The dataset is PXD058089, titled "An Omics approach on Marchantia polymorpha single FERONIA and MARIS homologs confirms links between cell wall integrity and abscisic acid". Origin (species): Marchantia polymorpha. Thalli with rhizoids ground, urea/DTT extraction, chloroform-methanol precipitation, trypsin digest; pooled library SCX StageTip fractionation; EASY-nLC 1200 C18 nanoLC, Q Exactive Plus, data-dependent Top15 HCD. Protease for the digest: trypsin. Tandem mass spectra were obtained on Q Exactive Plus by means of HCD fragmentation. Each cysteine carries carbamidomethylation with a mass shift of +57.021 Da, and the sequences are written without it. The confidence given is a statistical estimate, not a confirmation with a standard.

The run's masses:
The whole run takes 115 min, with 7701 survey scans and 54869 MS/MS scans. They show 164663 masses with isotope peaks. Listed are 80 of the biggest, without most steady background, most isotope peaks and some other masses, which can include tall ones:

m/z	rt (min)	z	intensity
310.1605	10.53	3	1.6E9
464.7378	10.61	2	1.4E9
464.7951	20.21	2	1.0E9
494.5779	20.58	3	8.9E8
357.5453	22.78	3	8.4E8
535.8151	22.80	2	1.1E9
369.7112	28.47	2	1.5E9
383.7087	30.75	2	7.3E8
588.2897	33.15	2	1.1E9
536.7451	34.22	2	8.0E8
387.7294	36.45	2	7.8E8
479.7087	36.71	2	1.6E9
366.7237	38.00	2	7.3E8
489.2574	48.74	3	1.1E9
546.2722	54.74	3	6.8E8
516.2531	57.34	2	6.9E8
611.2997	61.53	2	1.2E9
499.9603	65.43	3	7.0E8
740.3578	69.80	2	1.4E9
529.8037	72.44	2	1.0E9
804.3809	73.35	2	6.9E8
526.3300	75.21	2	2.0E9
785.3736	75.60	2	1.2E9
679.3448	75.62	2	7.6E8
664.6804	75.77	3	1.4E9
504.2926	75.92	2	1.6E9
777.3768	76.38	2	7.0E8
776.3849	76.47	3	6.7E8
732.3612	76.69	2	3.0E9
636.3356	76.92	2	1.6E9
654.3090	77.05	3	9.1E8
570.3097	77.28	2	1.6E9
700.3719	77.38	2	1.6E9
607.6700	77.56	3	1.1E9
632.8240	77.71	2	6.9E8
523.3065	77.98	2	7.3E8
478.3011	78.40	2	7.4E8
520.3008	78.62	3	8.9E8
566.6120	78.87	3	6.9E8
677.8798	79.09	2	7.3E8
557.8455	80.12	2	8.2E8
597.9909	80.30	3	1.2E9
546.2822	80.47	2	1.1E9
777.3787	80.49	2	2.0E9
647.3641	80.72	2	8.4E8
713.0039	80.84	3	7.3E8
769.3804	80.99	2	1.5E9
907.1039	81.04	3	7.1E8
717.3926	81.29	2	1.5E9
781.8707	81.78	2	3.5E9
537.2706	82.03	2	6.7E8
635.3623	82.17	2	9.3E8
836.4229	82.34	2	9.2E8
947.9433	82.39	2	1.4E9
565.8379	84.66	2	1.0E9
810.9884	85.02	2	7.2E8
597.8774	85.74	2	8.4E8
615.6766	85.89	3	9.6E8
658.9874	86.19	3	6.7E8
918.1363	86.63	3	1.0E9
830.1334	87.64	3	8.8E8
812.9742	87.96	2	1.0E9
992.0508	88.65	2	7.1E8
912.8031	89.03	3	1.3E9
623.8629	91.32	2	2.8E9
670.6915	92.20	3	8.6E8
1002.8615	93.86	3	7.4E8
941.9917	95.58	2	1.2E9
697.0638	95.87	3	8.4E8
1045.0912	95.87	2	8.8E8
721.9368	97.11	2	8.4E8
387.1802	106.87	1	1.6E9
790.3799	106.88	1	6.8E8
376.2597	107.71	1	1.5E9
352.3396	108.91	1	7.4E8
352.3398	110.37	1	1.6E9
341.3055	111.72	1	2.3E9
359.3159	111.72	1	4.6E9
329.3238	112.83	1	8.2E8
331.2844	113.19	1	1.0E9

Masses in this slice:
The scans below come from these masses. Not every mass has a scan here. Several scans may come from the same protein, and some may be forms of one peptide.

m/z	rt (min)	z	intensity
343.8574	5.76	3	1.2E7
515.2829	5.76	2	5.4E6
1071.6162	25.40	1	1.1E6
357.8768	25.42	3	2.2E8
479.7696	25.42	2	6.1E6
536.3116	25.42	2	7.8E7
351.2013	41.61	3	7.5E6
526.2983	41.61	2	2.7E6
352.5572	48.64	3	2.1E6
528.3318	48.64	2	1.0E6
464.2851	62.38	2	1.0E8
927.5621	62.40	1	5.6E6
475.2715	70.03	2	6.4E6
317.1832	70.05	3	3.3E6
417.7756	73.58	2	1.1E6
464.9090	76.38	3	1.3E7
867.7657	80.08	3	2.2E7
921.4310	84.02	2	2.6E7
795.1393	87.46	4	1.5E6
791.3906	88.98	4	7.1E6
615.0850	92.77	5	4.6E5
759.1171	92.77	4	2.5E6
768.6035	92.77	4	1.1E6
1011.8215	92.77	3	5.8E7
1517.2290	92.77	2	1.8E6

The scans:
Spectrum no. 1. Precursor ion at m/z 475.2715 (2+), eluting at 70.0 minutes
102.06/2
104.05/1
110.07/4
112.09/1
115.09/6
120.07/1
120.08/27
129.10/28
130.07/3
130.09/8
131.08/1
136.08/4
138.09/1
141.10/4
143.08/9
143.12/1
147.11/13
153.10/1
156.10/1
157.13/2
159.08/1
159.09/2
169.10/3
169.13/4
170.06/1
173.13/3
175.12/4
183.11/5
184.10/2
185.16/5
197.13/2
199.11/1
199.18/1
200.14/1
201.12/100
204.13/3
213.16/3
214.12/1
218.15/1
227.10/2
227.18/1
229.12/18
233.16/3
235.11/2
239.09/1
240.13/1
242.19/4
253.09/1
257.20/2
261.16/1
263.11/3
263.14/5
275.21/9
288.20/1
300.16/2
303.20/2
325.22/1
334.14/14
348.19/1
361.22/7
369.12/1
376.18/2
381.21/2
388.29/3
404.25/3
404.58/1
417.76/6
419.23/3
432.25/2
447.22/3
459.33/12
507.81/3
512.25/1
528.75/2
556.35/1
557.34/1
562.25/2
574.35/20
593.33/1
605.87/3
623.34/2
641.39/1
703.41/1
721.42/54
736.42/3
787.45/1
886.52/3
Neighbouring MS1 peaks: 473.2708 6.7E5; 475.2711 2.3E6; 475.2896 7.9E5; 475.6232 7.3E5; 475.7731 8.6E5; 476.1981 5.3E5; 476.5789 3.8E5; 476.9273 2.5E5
Likeliest peptide: DLFDALKK 99%
Peak identities: y1 at 147.11, y2 at 275.21, y3 at 388.29, y4 at 459.33, y5 at 574.35, y6 at 721.42, y6^2+ at 361.22, y7^2+ at 417.76, b2 at 229.12, b3 at 376.18, b5 at 562.25, y1-H2O at 129.10, y1-NH3 at 130.09, y2-H2O at 257.20, y6-H2O at 703.41, a2 at 201.12, a3 at 348.19, internal LF-CO at 233.16, internal LK at 242.19, internal LF at 261.16, internal DAL at 300.16, internal FDA at 334.14, internal LFDA at 447.22, imm F at 120.08
Another precursor seems to contribute: AAAPVKVEILEVGK, charge 3, m/z 475.29; its peaks: b2 at 143.08, y2 at 204.13, b3 at 214.12, y3 at 303.20, y4 at 432.25, y8 at 886.52

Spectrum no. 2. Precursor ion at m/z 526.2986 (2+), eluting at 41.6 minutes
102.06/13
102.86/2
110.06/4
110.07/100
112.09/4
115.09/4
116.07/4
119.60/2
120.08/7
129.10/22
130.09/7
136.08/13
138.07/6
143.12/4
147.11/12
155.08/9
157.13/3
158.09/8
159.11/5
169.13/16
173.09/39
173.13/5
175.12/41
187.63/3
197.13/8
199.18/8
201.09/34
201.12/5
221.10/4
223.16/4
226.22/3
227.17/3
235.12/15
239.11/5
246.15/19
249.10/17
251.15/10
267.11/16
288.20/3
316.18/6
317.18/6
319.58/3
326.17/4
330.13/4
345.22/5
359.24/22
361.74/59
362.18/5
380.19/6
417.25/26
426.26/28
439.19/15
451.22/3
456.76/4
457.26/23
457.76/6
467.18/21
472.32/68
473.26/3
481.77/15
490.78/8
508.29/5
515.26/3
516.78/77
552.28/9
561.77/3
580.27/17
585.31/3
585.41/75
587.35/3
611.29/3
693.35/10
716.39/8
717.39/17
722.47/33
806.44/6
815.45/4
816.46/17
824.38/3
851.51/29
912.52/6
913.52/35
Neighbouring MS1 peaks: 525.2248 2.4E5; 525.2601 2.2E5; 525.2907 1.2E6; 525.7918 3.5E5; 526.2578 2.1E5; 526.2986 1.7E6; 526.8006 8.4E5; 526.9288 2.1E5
Likeliest peptide: AEEHLLLAR 99%
Peak identities: y1 at 175.12, y2 at 246.15, y3 at 359.24, y4 at 472.32, y5 at 585.41, y6 at 722.47, y6^2+ at 361.74, y7 at 851.51, y7^2+ at 426.26, y8^2+ at 490.78, b2 at 201.09, b3 at 330.13, b4 at 467.18, b5 at 580.27, b6 at 693.35, b7 at 806.44, y1-NH3 at 158.09, y7-H2O^2+ at 417.25, y8-H2O^2+ at 481.77, a2 at 173.09, a4 at 439.19, a5 at 552.28, internal LL-CO at 199.18, internal HL-CO at 223.16, internal LL at 227.17, internal EH-CO at 239.11, internal EH-H2O at 249.10, internal HL at 251.15, internal EH at 267.11, internal EHL-H2O at 362.18, internal EHL at 380.19, imm E at 102.06, imm H at 110.07, imm R-NH3 at 112.09

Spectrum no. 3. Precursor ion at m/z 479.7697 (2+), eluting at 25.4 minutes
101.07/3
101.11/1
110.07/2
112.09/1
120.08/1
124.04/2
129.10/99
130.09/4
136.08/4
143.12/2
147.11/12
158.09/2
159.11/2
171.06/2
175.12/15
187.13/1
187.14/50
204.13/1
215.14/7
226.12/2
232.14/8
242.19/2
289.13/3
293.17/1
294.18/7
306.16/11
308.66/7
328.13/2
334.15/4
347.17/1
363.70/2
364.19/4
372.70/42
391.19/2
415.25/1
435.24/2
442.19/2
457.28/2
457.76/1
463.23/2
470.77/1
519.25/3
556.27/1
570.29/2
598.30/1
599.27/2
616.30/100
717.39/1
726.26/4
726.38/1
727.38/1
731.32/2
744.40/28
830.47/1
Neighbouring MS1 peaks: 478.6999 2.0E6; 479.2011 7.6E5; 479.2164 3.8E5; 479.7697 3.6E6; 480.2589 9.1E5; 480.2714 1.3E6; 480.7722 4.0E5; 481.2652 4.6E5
Likeliest peptide: TIKPQTDR 99%
Peak identities: y1 at 175.12, y3 at 391.19, y4 at 519.25, y5 at 616.30, y5^2+ at 308.66, y6 at 744.40, y6^2+ at 372.70, b2 at 215.14, y1-NH3 at 158.09, y5-H2O at 598.30, y5-NH3 at 599.27, y6-H2O at 726.38, y6-NH3 at 727.38, y6-H2O^2+ at 363.70, y6-NH3^2+ at 364.19, a2 at 187.14, parent-H2O^2+ at 470.77, internal PQ at 226.12, internal IK at 242.19, internal PQTD at 442.19, imm Q at 101.07, imm K at 101.11, imm R-NH3 at 112.09

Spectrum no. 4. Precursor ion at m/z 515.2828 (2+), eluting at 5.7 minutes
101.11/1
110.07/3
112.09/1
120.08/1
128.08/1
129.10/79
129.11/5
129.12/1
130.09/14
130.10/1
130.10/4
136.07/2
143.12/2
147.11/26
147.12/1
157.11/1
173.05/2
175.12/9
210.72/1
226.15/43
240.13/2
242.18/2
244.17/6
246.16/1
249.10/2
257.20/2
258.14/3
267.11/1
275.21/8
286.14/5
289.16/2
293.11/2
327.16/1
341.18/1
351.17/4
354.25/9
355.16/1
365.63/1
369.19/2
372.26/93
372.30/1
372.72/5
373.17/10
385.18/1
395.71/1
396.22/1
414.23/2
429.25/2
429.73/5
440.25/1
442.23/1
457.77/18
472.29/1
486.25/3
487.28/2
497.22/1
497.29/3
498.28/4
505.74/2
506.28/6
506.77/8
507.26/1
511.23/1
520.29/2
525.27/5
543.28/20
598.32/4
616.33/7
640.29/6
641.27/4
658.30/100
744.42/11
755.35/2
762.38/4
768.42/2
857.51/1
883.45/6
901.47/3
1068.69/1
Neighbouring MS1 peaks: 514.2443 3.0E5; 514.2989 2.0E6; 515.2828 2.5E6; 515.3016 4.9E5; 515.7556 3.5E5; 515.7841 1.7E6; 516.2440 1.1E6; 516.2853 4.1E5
Likeliest peptide: DGLKEDPKK 99%
Peak identities: y1 at 147.11, y2 at 275.21, y3 at 372.26, y4 at 487.28, y5 at 616.33, y6 at 744.42, y6^2+ at 372.72, y7 at 857.51, y7^2+ at 429.25, y8^2+ at 457.77, b2 at 173.05, b3 at 286.14, b4 at 414.23, b5 at 543.28, b6 at 658.30, b7 at 755.35, b8 at 883.45, b8^2+ at 442.23, y1-H2O at 129.10, y1-NH3 at 130.09, y2-H2O at 257.20, y3-H2O at 354.25, y5-H2O at 598.32, b4-H2O at 396.22, b5-H2O at 525.27, b6-H2O at 640.29, b6-NH3 at 641.27, a3 at 258.14, parent-H2O^2+ at 506.28, parent-NH3^2+ at 506.77, internal PK at 226.15, internal DPK at 341.18, internal KED-H2O at 355.16, internal KED at 373.17, internal LKED at 486.25, imm K at 101.11

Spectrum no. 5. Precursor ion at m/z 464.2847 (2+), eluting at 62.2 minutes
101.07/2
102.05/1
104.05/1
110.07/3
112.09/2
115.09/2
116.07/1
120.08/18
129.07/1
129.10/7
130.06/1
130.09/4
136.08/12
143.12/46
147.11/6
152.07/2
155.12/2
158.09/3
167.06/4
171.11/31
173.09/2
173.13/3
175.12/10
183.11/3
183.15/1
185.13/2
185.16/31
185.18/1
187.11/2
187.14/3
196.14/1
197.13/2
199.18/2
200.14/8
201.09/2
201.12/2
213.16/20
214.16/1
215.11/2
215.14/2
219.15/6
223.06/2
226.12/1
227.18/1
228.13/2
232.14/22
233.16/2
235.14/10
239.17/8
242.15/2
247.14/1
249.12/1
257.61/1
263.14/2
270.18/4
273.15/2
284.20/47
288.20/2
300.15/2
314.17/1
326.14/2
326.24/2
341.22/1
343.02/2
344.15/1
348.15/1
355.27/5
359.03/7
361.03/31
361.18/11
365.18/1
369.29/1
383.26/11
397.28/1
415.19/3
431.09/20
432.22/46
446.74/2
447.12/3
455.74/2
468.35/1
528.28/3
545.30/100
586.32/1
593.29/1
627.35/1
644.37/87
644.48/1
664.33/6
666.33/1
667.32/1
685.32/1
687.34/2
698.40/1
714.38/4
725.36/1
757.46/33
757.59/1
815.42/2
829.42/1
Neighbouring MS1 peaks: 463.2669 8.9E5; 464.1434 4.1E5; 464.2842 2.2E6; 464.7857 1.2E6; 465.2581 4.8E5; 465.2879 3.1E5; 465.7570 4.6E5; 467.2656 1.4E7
Likeliest peptide: GIIVLAEGR 99%
Peak identities: y1 at 175.12, y2 at 232.14, y3 at 361.18, y4 at 432.22, y5 at 545.30, y5^2+ at 273.15, y6 at 644.37, y7 at 757.46, b2 at 171.11, b3 at 284.20, b4 at 383.26, y1-NH3 at 158.09, y2-NH3 at 215.11, y3-NH3 at 344.15, y4-NH3 at 415.19, y5-NH3 at 528.28, y6-NH3 at 627.35, a2 at 143.12, a4 at 355.27, internal AE-CO at 173.09, internal LA at 185.13, internal IV-CO at 185.16, internal II-CO at 199.18, internal AE at 201.09, internal IV at 213.16, internal II at 227.18, internal LAE at 314.17, internal IIV at 326.24, internal IVLA at 397.28, imm E at 102.05, imm R-NH3 at 112.09

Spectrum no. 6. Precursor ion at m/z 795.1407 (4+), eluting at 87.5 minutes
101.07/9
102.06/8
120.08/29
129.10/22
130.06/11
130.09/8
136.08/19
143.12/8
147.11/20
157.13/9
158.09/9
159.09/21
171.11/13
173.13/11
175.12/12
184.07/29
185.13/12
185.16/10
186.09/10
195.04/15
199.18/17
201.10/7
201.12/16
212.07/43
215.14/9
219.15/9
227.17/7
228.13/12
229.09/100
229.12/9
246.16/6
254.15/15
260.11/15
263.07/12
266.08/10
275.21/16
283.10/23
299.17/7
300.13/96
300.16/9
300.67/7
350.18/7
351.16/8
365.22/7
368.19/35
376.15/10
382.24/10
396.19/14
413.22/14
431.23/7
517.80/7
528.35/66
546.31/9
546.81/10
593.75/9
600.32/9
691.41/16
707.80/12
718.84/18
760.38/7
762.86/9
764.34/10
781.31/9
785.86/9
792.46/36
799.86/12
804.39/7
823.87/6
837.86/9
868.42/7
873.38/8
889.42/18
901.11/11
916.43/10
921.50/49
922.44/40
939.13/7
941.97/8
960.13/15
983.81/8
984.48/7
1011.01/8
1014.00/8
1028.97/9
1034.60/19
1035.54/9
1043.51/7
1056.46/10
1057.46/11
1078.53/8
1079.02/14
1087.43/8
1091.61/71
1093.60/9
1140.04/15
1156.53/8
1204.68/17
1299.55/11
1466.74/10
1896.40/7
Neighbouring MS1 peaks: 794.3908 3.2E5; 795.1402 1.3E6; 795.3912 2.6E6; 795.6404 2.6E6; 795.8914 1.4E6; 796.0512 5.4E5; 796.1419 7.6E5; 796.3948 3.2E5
Likeliest peptide: NNAIVCNIGHFDNEIDM(ox)LGLETYPGVKK 99%
Peak identities: y1 at 147.11, y2 at 275.21, y5 at 528.35, y6 at 691.41, y7 at 792.46, y8 at 921.50, y9 at 1034.60, y9^2+ at 517.80, y10 at 1091.61, y10^2+ at 546.31, y11 at 1204.68, y13 at 1466.74, y20^2+ at 1140.04, y20^3+ at 760.38, y23^3+ at 889.42, y24^3+ at 922.44, y25^3+ at 960.13, y26^3+ at 983.81, b2 at 229.09, b3 at 300.13, b4 at 413.22, b14^2+ at 799.86, y1-H2O at 129.10, y1-NH3 at 130.09, b2-NH3 at 212.07, b3-NH3 at 283.10, b4-NH3 at 396.19, a2 at 201.10, internal IG-CO at 143.12, internal AI-CO at 157.13, internal NA-CO at 158.09, internal IG at 171.11, internal AI at 185.13, internal NA at 186.09, internal ID-CO at 201.12, internal NI at 228.13, internal ID at 229.12, internal PGV at 254.15, internal VC at 260.11, internal DM(ox) at 263.07, internal NAI at 299.17, internal IDM(ox) at 376.15, internal PGVK at 382.24, internal M(ox)LGL at 431.23, imm E at 102.06, imm F at 120.08, imm Y at 136.08, y10^2+ isotope at 546.81

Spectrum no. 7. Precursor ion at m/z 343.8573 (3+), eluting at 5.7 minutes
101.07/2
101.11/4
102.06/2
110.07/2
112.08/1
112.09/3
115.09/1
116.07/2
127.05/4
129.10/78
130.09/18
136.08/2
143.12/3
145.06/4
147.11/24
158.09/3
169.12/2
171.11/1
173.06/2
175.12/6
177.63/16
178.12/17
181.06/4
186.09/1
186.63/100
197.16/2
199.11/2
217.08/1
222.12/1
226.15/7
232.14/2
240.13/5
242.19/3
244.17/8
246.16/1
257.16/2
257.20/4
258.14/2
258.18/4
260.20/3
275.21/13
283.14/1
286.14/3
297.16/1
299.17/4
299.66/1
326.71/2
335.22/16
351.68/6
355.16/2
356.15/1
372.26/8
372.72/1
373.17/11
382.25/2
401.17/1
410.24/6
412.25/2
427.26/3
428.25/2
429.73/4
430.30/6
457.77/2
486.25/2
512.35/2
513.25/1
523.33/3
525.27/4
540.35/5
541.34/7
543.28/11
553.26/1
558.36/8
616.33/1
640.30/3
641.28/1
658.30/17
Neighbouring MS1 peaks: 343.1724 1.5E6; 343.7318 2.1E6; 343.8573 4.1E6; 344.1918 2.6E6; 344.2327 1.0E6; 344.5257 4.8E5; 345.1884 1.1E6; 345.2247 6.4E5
Same neutral mass as scan 4, in a different charge state and at about the same time. Recurring here: that scan's b5, b6, y1, y2, y3, y5, y6^2+ and y8^2+.
Likeliest peptide: DGLKEDPKK 99%
Peak identities: y1 at 147.11, y2 at 275.21, y3 at 372.26, y3^2+ at 186.63, y5 at 616.33, y6^2+ at 372.72, y8^2+ at 457.77, b2 at 173.06, b3 at 286.14, b5 at 543.28, b6 at 658.30, y1-H2O at 129.10, y1-NH3 at 130.09, y2-H2O at 257.20, y2-NH3 at 258.18, y3-NH3^2+ at 178.12, y5-H2O^2+ at 299.66, b4-NH3^2+ at 199.11, b5-H2O at 525.27, b6-H2O at 640.30, b6-NH3 at 641.28, a2 at 145.06, a3 at 258.14, internal GL-CO at 143.12, internal GL at 171.11, internal PK at 226.15, internal LK at 242.19, internal KED-H2O at 355.16, internal KED at 373.17, internal GLKE at 428.25, internal LKED at 486.25, imm K at 101.11, imm E at 102.06

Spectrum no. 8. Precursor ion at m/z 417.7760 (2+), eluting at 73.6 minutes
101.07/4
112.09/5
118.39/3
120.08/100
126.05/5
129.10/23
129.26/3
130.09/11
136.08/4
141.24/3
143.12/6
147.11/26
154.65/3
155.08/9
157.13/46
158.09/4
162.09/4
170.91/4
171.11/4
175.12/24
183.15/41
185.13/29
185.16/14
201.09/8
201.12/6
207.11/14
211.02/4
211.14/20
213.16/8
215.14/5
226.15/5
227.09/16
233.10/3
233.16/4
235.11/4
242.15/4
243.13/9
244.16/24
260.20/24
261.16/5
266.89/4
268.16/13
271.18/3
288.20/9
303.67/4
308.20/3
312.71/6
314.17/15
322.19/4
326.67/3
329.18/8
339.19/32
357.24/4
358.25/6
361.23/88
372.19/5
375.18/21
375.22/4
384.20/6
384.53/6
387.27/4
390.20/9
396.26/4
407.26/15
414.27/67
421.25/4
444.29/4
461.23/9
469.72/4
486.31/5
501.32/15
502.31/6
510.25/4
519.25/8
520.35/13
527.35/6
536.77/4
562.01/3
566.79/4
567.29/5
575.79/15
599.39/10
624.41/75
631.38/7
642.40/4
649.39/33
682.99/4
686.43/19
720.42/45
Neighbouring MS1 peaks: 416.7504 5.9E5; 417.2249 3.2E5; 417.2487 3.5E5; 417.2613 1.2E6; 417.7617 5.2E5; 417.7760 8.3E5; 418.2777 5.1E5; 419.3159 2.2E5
Likeliest peptide: LPPLPGLK 90%
Peak identities: y1 at 147.11, y2 at 260.20, y4 at 414.27, y5 at 527.35, y6 at 624.41, y6^2+ at 312.71, y7^2+ at 361.23, b2 at 211.14, b3 at 308.20, y1-H2O at 129.10, y1-NH3 at 130.09, a2 at 183.15, internal LPG at 268.16
Another precursor seems to contribute: LAELFLK, charge 2, m/z 417.26; its peaks: b2 at 185.13, b3 at 314.17, y3 at 407.26, y4 at 520.35, y5 at 649.39, y6 at 720.42

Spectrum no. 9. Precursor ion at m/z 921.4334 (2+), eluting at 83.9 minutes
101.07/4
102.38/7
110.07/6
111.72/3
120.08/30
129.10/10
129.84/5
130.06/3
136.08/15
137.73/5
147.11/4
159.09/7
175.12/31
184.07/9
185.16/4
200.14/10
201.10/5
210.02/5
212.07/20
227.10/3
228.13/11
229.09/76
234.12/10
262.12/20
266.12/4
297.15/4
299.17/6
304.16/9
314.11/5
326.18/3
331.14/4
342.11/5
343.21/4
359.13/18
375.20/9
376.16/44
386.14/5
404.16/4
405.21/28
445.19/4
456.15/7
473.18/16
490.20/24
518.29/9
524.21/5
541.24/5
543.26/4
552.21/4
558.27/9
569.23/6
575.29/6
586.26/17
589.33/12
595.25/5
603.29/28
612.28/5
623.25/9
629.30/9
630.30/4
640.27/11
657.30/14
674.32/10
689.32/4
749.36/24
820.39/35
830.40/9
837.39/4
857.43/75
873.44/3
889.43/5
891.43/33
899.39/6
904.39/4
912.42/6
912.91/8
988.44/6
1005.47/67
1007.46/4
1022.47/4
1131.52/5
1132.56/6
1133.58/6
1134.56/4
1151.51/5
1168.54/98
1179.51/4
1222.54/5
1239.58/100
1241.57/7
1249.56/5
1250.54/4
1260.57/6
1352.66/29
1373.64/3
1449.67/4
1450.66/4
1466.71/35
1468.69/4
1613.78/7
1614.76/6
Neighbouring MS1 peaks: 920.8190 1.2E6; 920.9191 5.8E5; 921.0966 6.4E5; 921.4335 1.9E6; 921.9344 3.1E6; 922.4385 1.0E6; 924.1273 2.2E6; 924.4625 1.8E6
Likeliest peptide: NNFNLAYNAACALTER 99%
Peak identities: y1 at 175.12, y2 at 304.16, y3 at 405.21, y4 at 518.29, y5 at 589.33, y6 at 749.36, y7 at 820.39, y8 at 891.43, y9 at 1005.47, y10 at 1168.54, y11 at 1239.58, y12 at 1352.66, y13 at 1466.71, y14 at 1613.78, b2 at 229.09, b3 at 376.16, b4 at 490.20, b5 at 603.29, b6 at 674.32, b7 at 837.39, b9 at 1022.47, y10-NH3 at 1151.51, y11-NH3 at 1222.54, y13-NH3 at 1449.67, b2-NH3 at 212.07, b3-NH3 at 359.13, b4-NH3 at 473.18, b5-NH3 at 586.26, b6-NH3 at 657.30, a2 at 201.10, a5 at 575.29, parent-H2O^2+ at 912.42, parent-NH3^2+ at 912.91, internal NL-CO at 200.14, internal NL at 228.13, internal NF-CO at 234.12, internal NF at 262.12, internal NLA at 299.17, imm F at 120.08, imm Y at 136.08

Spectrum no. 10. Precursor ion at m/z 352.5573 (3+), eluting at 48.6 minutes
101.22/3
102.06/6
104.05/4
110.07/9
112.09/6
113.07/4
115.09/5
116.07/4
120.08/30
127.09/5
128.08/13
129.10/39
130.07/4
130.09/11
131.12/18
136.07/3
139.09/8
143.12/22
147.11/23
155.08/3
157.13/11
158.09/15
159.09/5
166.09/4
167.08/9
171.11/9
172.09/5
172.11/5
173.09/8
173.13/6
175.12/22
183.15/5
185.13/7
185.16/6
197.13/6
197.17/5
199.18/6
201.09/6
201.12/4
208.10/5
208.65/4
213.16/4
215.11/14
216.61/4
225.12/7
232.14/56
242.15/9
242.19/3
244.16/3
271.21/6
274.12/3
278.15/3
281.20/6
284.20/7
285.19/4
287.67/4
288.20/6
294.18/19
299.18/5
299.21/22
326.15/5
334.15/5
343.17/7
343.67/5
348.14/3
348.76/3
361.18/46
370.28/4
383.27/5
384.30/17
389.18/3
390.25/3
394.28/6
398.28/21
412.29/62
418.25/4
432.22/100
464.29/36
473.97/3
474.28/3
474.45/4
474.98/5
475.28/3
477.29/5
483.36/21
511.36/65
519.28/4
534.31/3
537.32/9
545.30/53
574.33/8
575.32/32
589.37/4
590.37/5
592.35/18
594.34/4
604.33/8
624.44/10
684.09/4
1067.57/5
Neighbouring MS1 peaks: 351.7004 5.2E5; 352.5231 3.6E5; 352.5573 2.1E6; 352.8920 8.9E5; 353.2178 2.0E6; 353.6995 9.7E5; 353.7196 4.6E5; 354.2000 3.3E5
Relative to scan 5, this peptide measures about 128.10 Da heavier. Shared peaks include that scan's y1, y2, y3, y4 and y5. Moved by the same mass: scan 5's b2 to 299.21 (b3 here), b3 to 412.29 (b4 here), b4 to 511.36 (b5 here).
Likeliest peptide: KGIIVLAEGR 99%
Peak identities: y1 at 175.12, y2 at 232.14, y3 at 361.18, y4 at 432.22, y4^2+ at 216.61, y5 at 545.30, y9^2+ at 464.29, b3 at 299.21, b4 at 412.29, b5 at 511.36, b6 at 624.44, y1-NH3 at 158.09, y2-NH3 at 215.11, y3-H2O at 343.17, y3-H2O^2+ at 172.09, y4-NH3^2+ at 208.10, b3-H2O at 281.20, b4-H2O at 394.28, a3 at 271.21, a4 at 384.30, a5 at 483.36, internal GI-CO at 143.12, internal LA-CO at 157.13, internal GI at 171.11, internal AE-CO at 173.09, internal LA at 185.13, internal IV-CO at 185.16, internal AE at 201.09, internal IV at 213.16, internal GII at 284.20, internal GIIV at 383.27, imm E at 102.06, imm R-NH3 at 112.09

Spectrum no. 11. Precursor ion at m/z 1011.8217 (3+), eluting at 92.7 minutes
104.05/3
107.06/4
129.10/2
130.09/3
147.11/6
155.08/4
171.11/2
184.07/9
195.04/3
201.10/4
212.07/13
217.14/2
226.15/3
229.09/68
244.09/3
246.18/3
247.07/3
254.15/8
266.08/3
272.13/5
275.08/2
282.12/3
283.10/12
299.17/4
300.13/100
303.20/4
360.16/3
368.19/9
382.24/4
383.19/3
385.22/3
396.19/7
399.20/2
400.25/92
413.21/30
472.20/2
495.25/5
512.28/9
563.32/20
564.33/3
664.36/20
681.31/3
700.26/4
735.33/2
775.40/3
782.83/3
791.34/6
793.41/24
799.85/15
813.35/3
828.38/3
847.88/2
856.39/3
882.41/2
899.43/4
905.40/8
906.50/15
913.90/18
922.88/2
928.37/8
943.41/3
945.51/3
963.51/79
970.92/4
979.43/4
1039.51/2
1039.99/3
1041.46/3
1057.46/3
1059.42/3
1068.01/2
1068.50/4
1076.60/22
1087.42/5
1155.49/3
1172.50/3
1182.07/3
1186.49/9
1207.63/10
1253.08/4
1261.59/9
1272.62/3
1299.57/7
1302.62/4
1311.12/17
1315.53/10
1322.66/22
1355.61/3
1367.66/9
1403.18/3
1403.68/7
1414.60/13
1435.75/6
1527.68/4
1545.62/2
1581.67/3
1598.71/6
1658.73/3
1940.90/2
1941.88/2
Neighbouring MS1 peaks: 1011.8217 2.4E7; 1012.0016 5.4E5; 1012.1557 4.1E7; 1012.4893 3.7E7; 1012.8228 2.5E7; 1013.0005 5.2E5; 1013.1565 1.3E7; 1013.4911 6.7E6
Compared with scan 6, this peptide measures about 144.09 Da lighter. Recurring here: scan 6's b2, b3, b4, b14^2+ and y1. Moved by the same mass, divided by the ion's charge: scan 6's y13 to 1322.66 (y12 here), y20^2+ to 1068.01 (y19^2+ here).
Likeliest peptide: NNAIVCNIGHFDNEIDMLGLETYPGVK 99%
Peak identities: y1 at 147.11, y2 at 246.18, y3 at 303.20, y4 at 400.25, y5 at 563.32, y6 at 664.36, y7 at 793.41, y8 at 906.50, y9 at 963.51, y10 at 1076.60, y11 at 1207.63, y12 at 1322.66, y13 at 1435.75, y19^2+ at 1068.01, y22^2+ at 1261.59, y23^2+ at 1311.12, y24^2+ at 1367.66, y25^2+ at 1403.18, b2 at 229.09, b3 at 300.13, b4 at 413.21, b5 at 512.28, b8 at 899.43, b12 at 1355.61, b13^2+ at 735.33, b14^2+ at 799.85, b15^2+ at 856.39, b16^2+ at 913.90, b17^2+ at 979.43, y1-H2O at 129.10, y1-NH3 at 130.09, y4-H2O at 382.24, y7-H2O at 775.40, y22-NH3^2+ at 1253.08, y23-NH3^2+ at 1302.62, b2-NH3 at 212.07, b3-H2O at 282.12, b3-NH3 at 283.10, b4-NH3 at 396.19, b5-NH3 at 495.25, b8-NH3 at 882.41, b14-NH3 at 1581.67, b14-NH3^2+ at 791.34, b15-NH3^2+ at 847.88, b16-NH3^2+ at 905.40, b17-NH3^2+ at 970.92, a2 at 201.10, a3 at 272.13, a4 at 385.22, internal PG at 155.08, internal IG at 171.11, internal NE at 244.09, internal DM at 247.07, internal PGV at 254.15, internal CN at 275.08, internal NAI at 299.17, internal IDM at 360.16, internal DNEI at 472.20, imm M at 104.05, y19^2+ isotope at 1068.50, y25^2+ isotope at 1403.68

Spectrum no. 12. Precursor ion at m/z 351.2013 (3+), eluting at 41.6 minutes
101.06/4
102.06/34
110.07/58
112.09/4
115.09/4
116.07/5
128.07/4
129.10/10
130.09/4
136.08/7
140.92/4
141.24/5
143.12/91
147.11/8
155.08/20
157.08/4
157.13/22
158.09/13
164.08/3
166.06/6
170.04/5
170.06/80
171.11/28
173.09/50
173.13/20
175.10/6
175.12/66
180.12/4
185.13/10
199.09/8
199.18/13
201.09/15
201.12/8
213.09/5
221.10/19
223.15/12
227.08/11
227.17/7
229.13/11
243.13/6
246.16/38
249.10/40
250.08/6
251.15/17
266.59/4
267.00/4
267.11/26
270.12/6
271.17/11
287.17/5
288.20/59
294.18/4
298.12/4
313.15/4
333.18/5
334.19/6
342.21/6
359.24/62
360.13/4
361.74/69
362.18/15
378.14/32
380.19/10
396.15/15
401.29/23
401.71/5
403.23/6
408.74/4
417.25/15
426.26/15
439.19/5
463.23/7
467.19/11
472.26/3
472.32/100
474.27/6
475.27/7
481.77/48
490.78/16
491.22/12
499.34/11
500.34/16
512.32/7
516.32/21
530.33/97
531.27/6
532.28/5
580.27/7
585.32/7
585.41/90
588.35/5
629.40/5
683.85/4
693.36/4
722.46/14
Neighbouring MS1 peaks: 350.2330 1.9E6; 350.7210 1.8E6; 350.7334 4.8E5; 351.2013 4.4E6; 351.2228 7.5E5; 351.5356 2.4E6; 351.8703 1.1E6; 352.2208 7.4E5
Same neutral mass as scan 2, at another charge and at about the same time. Shared peaks include that scan's y2, y3, y4, y5, y6, y6^2+, y7^2+ and y8^2+.
Likeliest peptide: AEEHLLLAR 99%
Peak identities: y1 at 175.12, y2 at 246.16, y3 at 359.24, y3^2+ at 180.12, y4 at 472.32, y5 at 585.41, y6 at 722.46, y6^2+ at 361.74, y7^2+ at 426.26, y8^2+ at 490.78, b2 at 201.09, b4 at 467.19, b5 at 580.27, b6 at 693.36, y1-NH3 at 158.09, y2-NH3 at 229.13, y3-NH3 at 342.21, y7-H2O^2+ at 417.25, y8-H2O^2+ at 481.77, a2 at 173.09, a4 at 439.19, internal LA-CO at 157.13, internal LA at 185.13, internal LL-CO at 199.18, internal HL-CO at 223.15, internal LL at 227.17, internal EH-H2O at 249.10, internal HL at 251.15, internal EH at 267.11, internal EHL-H2O at 362.18, internal EEH-H2O at 378.14, internal EHL at 380.19, internal EEH at 396.15, imm E at 102.06, imm H at 110.07, imm R-NH3 at 112.09

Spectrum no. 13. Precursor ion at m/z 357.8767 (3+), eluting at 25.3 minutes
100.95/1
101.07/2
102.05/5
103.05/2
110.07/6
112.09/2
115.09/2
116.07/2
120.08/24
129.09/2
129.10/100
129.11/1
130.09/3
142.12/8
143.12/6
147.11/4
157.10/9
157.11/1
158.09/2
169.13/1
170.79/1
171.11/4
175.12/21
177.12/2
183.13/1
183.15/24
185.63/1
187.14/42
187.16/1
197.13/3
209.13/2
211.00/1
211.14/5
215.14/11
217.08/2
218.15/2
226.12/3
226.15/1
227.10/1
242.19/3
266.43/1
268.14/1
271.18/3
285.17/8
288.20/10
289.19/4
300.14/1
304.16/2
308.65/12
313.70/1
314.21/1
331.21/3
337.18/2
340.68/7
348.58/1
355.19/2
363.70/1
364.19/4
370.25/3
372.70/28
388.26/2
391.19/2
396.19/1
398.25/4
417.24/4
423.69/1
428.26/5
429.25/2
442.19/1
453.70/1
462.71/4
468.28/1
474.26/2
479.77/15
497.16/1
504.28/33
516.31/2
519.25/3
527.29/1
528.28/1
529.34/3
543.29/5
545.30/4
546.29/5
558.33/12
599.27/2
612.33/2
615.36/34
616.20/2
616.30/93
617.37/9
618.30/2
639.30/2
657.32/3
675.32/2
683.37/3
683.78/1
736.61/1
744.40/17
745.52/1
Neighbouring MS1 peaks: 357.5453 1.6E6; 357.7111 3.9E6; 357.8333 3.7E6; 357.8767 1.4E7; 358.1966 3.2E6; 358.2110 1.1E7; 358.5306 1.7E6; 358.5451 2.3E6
Against scan 3, this peptide measures about 113.08 Da heavier. The two peak together, so the shorter may have broken off the longer in the ion source. Recurring here: scan 3's y1, y3, y4, y5, y5^2+, y6 and y6^2+.
Likeliest peptide: ITIKPQTDR 99%
Peak identities: y1 at 175.12, y3 at 391.19, y4 at 519.25, y5 at 616.30, y5^2+ at 308.65, y6 at 744.40, y6^2+ at 372.70, y7^2+ at 429.25, y8^2+ at 479.77, b2 at 215.14, y1-H2O at 157.11, y1-NH3 at 158.09, y5-NH3 at 599.27, y5-NH3^2+ at 300.14, y6-H2O^2+ at 363.70, y6-NH3^2+ at 364.19, b2-H2O at 197.13, a2 at 187.14, internal PQTD at 442.19, imm Q at 101.07, imm R-NH3 at 112.09

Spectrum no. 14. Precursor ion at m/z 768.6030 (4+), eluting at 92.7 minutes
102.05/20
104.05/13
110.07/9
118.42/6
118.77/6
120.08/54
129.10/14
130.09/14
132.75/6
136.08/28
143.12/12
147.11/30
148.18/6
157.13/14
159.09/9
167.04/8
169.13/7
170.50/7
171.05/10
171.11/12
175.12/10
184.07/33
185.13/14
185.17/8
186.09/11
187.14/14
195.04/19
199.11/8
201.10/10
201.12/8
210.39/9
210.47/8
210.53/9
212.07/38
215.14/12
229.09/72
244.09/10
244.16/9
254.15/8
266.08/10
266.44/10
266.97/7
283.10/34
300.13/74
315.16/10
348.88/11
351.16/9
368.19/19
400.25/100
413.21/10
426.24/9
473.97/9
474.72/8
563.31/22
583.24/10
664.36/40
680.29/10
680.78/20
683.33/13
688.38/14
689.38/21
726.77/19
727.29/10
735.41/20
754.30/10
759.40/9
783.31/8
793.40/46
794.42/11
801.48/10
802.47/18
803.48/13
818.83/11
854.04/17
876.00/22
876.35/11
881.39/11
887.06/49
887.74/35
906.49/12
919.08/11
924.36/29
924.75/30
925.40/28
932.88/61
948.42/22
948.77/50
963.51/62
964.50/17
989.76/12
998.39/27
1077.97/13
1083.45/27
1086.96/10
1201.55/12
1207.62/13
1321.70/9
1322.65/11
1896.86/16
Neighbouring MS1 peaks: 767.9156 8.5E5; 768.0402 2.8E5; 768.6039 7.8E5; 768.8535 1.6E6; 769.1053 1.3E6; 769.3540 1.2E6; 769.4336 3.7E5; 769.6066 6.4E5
Compared with scan 11, the neutral mass is about 37.94 Da heavier. The peaks in common include scan 11's y4, y5, y6, y7, y8, y9, y11 and y12. Moved by the same mass, divided by the ion's charge: that scan's b13^2+ to 754.30, b14^2+ to 818.83, b16^2+ to 932.88, b17^2+ to 998.39, y19^2+ to 1086.96.
Likeliest peptide: NNAIVCNIGHFDNEIDMLGLETYPGVK + a calcium ion in place of two protons (+37.947 Da) (site open) 90%
Peak identities: y1 at 147.11, y4 at 400.25, y5 at 563.31, y6 at 664.36, y7 at 793.40, y8 at 906.49, y9 at 963.51, y11 at 1207.62, y12 at 1322.65, y19^2+ at 1086.96, y22^3+ at 854.04, y23^3+ at 887.06, y24^3+ at 924.75, y25^3+ at 948.42, b2 at 229.09, b3 at 300.13, b4 at 413.21, b13^2+ at 754.30, b14^2+ at 818.83, b16^2+ at 932.88, b17^2+ at 998.39, b19^2+ at 1083.45, y1-H2O at 129.10, y1-NH3 at 130.09, y19-H2O^2+ at 1077.97, b2-NH3 at 212.07, b3-NH3 at 283.10, b16-NH3^2+ at 924.36, a2 at 201.10, internal IG-CO at 143.12, internal AI-CO at 157.13, internal IG at 171.11, internal AI at 185.13, internal NA at 186.09, internal NE at 244.09, internal PGV at 254.15, imm E at 102.05, imm M at 104.05, imm H at 110.07, imm F at 120.08, imm Y at 136.08

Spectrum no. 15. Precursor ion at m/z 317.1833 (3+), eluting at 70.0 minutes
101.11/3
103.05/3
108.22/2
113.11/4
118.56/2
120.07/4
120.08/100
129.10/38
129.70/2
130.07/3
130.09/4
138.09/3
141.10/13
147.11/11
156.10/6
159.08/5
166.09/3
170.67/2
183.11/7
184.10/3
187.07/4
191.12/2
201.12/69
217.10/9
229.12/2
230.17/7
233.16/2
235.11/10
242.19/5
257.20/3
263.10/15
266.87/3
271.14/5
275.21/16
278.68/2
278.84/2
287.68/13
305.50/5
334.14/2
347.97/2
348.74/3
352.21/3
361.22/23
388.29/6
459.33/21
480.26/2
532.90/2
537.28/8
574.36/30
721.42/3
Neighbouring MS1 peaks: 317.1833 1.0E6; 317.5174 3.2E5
Same neutral mass as scan 1, at another charge and at about the same time. The peaks in common include that scan's b2, y1, y2, y3, y4, y5, y6 and y6^2+.
Likeliest peptide: DLFDALKK 99%
Peak identities: y1 at 147.11, y2 at 275.21, y3 at 388.29, y4 at 459.33, y4^2+ at 230.17, y5 at 574.36, y5^2+ at 287.68, y6 at 721.42, y6^2+ at 361.22, y7^3+ at 278.84, b2 at 229.12, y1-H2O at 129.10, y1-NH3 at 130.09, y2-H2O at 257.20, y6-H2O^2+ at 352.21, a2 at 201.12, internal DA-CO at 159.08, internal DA at 187.07, internal FD-CO at 235.11, internal LK at 242.19, internal FD at 263.10, internal FDA at 334.14, imm K at 101.11, imm F at 120.08

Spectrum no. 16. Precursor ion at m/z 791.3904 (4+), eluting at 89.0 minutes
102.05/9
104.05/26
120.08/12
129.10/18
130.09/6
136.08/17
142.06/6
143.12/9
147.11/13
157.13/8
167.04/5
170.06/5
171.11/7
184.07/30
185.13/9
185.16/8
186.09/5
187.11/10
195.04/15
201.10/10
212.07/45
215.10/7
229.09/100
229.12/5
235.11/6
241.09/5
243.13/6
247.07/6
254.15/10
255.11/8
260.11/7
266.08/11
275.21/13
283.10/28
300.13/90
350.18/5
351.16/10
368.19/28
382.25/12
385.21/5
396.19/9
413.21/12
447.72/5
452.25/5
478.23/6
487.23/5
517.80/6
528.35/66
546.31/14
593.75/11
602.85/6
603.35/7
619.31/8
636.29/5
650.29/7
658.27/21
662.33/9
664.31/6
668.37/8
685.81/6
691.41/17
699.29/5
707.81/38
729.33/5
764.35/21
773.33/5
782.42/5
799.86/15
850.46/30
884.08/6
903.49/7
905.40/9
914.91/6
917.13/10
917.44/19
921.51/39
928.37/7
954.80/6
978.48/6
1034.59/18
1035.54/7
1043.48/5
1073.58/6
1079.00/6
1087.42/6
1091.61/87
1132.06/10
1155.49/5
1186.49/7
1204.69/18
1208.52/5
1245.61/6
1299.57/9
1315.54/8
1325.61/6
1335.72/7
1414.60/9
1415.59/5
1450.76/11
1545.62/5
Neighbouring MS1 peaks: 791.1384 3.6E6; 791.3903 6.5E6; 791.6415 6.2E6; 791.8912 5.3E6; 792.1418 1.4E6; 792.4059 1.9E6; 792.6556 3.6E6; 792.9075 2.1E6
Likeliest peptide: NNAIVCNIGHFDNEIDMLGLETYPGVKK isolated at M+1 99%
Peak identities: y1 at 147.11, y2 at 275.21, y5 at 528.35, y6 at 691.41, y8 at 921.51, y9 at 1034.59, y9^2+ at 517.80, y10 at 1091.61, y10^2+ at 546.31, y11 at 1204.69, y11^2+ at 602.85, y12 at 1335.72, y12^2+ at 668.37, y13 at 1450.76, y14^2+ at 782.42, y20^2+ at 1132.06, y22^2+ at 1245.61, y23^2+ at 1325.61, y23^3+ at 884.08, y24^3+ at 917.13, y25^3+ at 954.80, y26^3+ at 978.48, b2 at 229.09, b3 at 300.13, b4 at 413.21, b14^2+ at 799.86, y1-H2O at 129.10, y1-NH3 at 130.09, y8-H2O at 903.49, y8-H2O^2+ at 452.25, y10-H2O at 1073.58, b2-NH3 at 212.07, b3-NH3 at 283.10, b4-NH3 at 396.19, b16-NH3^2+ at 905.40, a2 at 201.10, internal IG-CO at 143.12, internal AI-CO at 157.13, internal IG at 171.11, internal AI at 185.13, internal NA at 186.09, internal EI at 243.13, internal DM at 247.07, internal PGV at 254.15, internal VC at 260.11, internal PGVK at 382.25, imm E at 102.05, imm M at 104.05, imm F at 120.08, imm Y at 136.08, y11^2+ isotope at 603.35

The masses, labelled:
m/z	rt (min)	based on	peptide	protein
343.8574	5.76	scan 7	DGLKEDPKK	Adenosylhomocysteinase (A0A176W2L4)
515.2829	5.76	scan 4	DGLKEDPKK	Adenosylhomocysteinase (A0A176W2L4)
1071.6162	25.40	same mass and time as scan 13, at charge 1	ITIKPQTDR	Adenosylhomocysteinase (A0A176W2L4)
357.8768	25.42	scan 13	ITIKPQTDR	Adenosylhomocysteinase (A0A176W2L4)
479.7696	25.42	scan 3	TIKPQTDR	Adenosylhomocysteinase (A0A176W2L4)
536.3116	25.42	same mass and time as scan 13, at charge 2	ITIKPQTDR	Adenosylhomocysteinase (A0A176W2L4)
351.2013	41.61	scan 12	AEEHLLLAR	Signal recognition particle subunit SRP72 (A0AAF6AWB6)
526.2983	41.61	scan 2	AEEHLLLAR	Signal recognition particle subunit SRP72 (A0AAF6AWB6)
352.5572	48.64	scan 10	KGIIVLAEGR	Adenosylhomocysteinase (A0A176W2L4)
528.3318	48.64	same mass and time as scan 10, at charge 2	KGIIVLAEGR	Adenosylhomocysteinase (A0A176W2L4)
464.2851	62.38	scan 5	GIIVLAEGR	Adenosylhomocysteinase (A0A176W2L4)
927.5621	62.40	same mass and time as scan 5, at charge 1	GIIVLAEGR	Adenosylhomocysteinase (A0A176W2L4)
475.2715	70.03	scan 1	DLFDALKK	Signal recognition particle subunit SRP72 (A0AAF6AWB6)
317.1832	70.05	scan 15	DLFDALKK	Signal recognition particle subunit SRP72 (A0AAF6AWB6)
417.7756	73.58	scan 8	LPPLPGLK	Signal recognition particle subunit SRP72 (A0AAF6AWB6)
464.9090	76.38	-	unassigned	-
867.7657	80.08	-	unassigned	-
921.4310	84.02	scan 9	NNFNLAYNAACALTER	Signal recognition particle subunit SRP72 (A0AAF6AWB6)
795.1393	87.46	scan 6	NNAIVCNIGHFDNEIDM(ox)LGLETYPGVKK	Adenosylhomocysteinase (A0A176W2L4)
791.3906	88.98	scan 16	NNAIVCNIGHFDNEIDMLGLETYPGVKK isolated at M+1	Adenosylhomocysteinase (A0A176W2L4)
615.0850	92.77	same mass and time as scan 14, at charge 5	NNAIVCNIGHFDNEIDMLGLETYPGVK and a calcium ion in place of two protons (+37.947 Da), position not fixed by the fragments	Adenosylhomocysteinase (A0A176W2L4)
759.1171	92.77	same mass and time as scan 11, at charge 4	NNAIVCNIGHFDNEIDMLGLETYPGVK	Adenosylhomocysteinase (A0A176W2L4)
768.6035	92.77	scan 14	NNAIVCNIGHFDNEIDMLGLETYPGVK + a calcium ion in place of two protons (+37.947 Da) (site open)	Adenosylhomocysteinase (A0A176W2L4)
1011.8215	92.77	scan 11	NNAIVCNIGHFDNEIDMLGLETYPGVK	Adenosylhomocysteinase (A0A176W2L4)
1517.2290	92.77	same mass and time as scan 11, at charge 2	NNAIVCNIGHFDNEIDMLGLETYPGVK	Adenosylhomocysteinase (A0A176W2L4)

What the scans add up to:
- Scans 1, 2, 8, 9, 12 and 15: 4 peptides of Signal recognition particle subunit SRP72 (Mp_3g01460, A0AAF6AWB6). These scans cover residues 214-229, 235-243, 317-324 and 559-566 of its 710 residues.
- Scans 3, 4, 5, 6, 7, 10, 11, 13, 14 and 16: 7 peptides of Adenosylhomocysteinase (AXG93_4360s1170, A0A176W2L4). These scans cover residues 298-306, 456-492 and 500-509 of its 600 residues.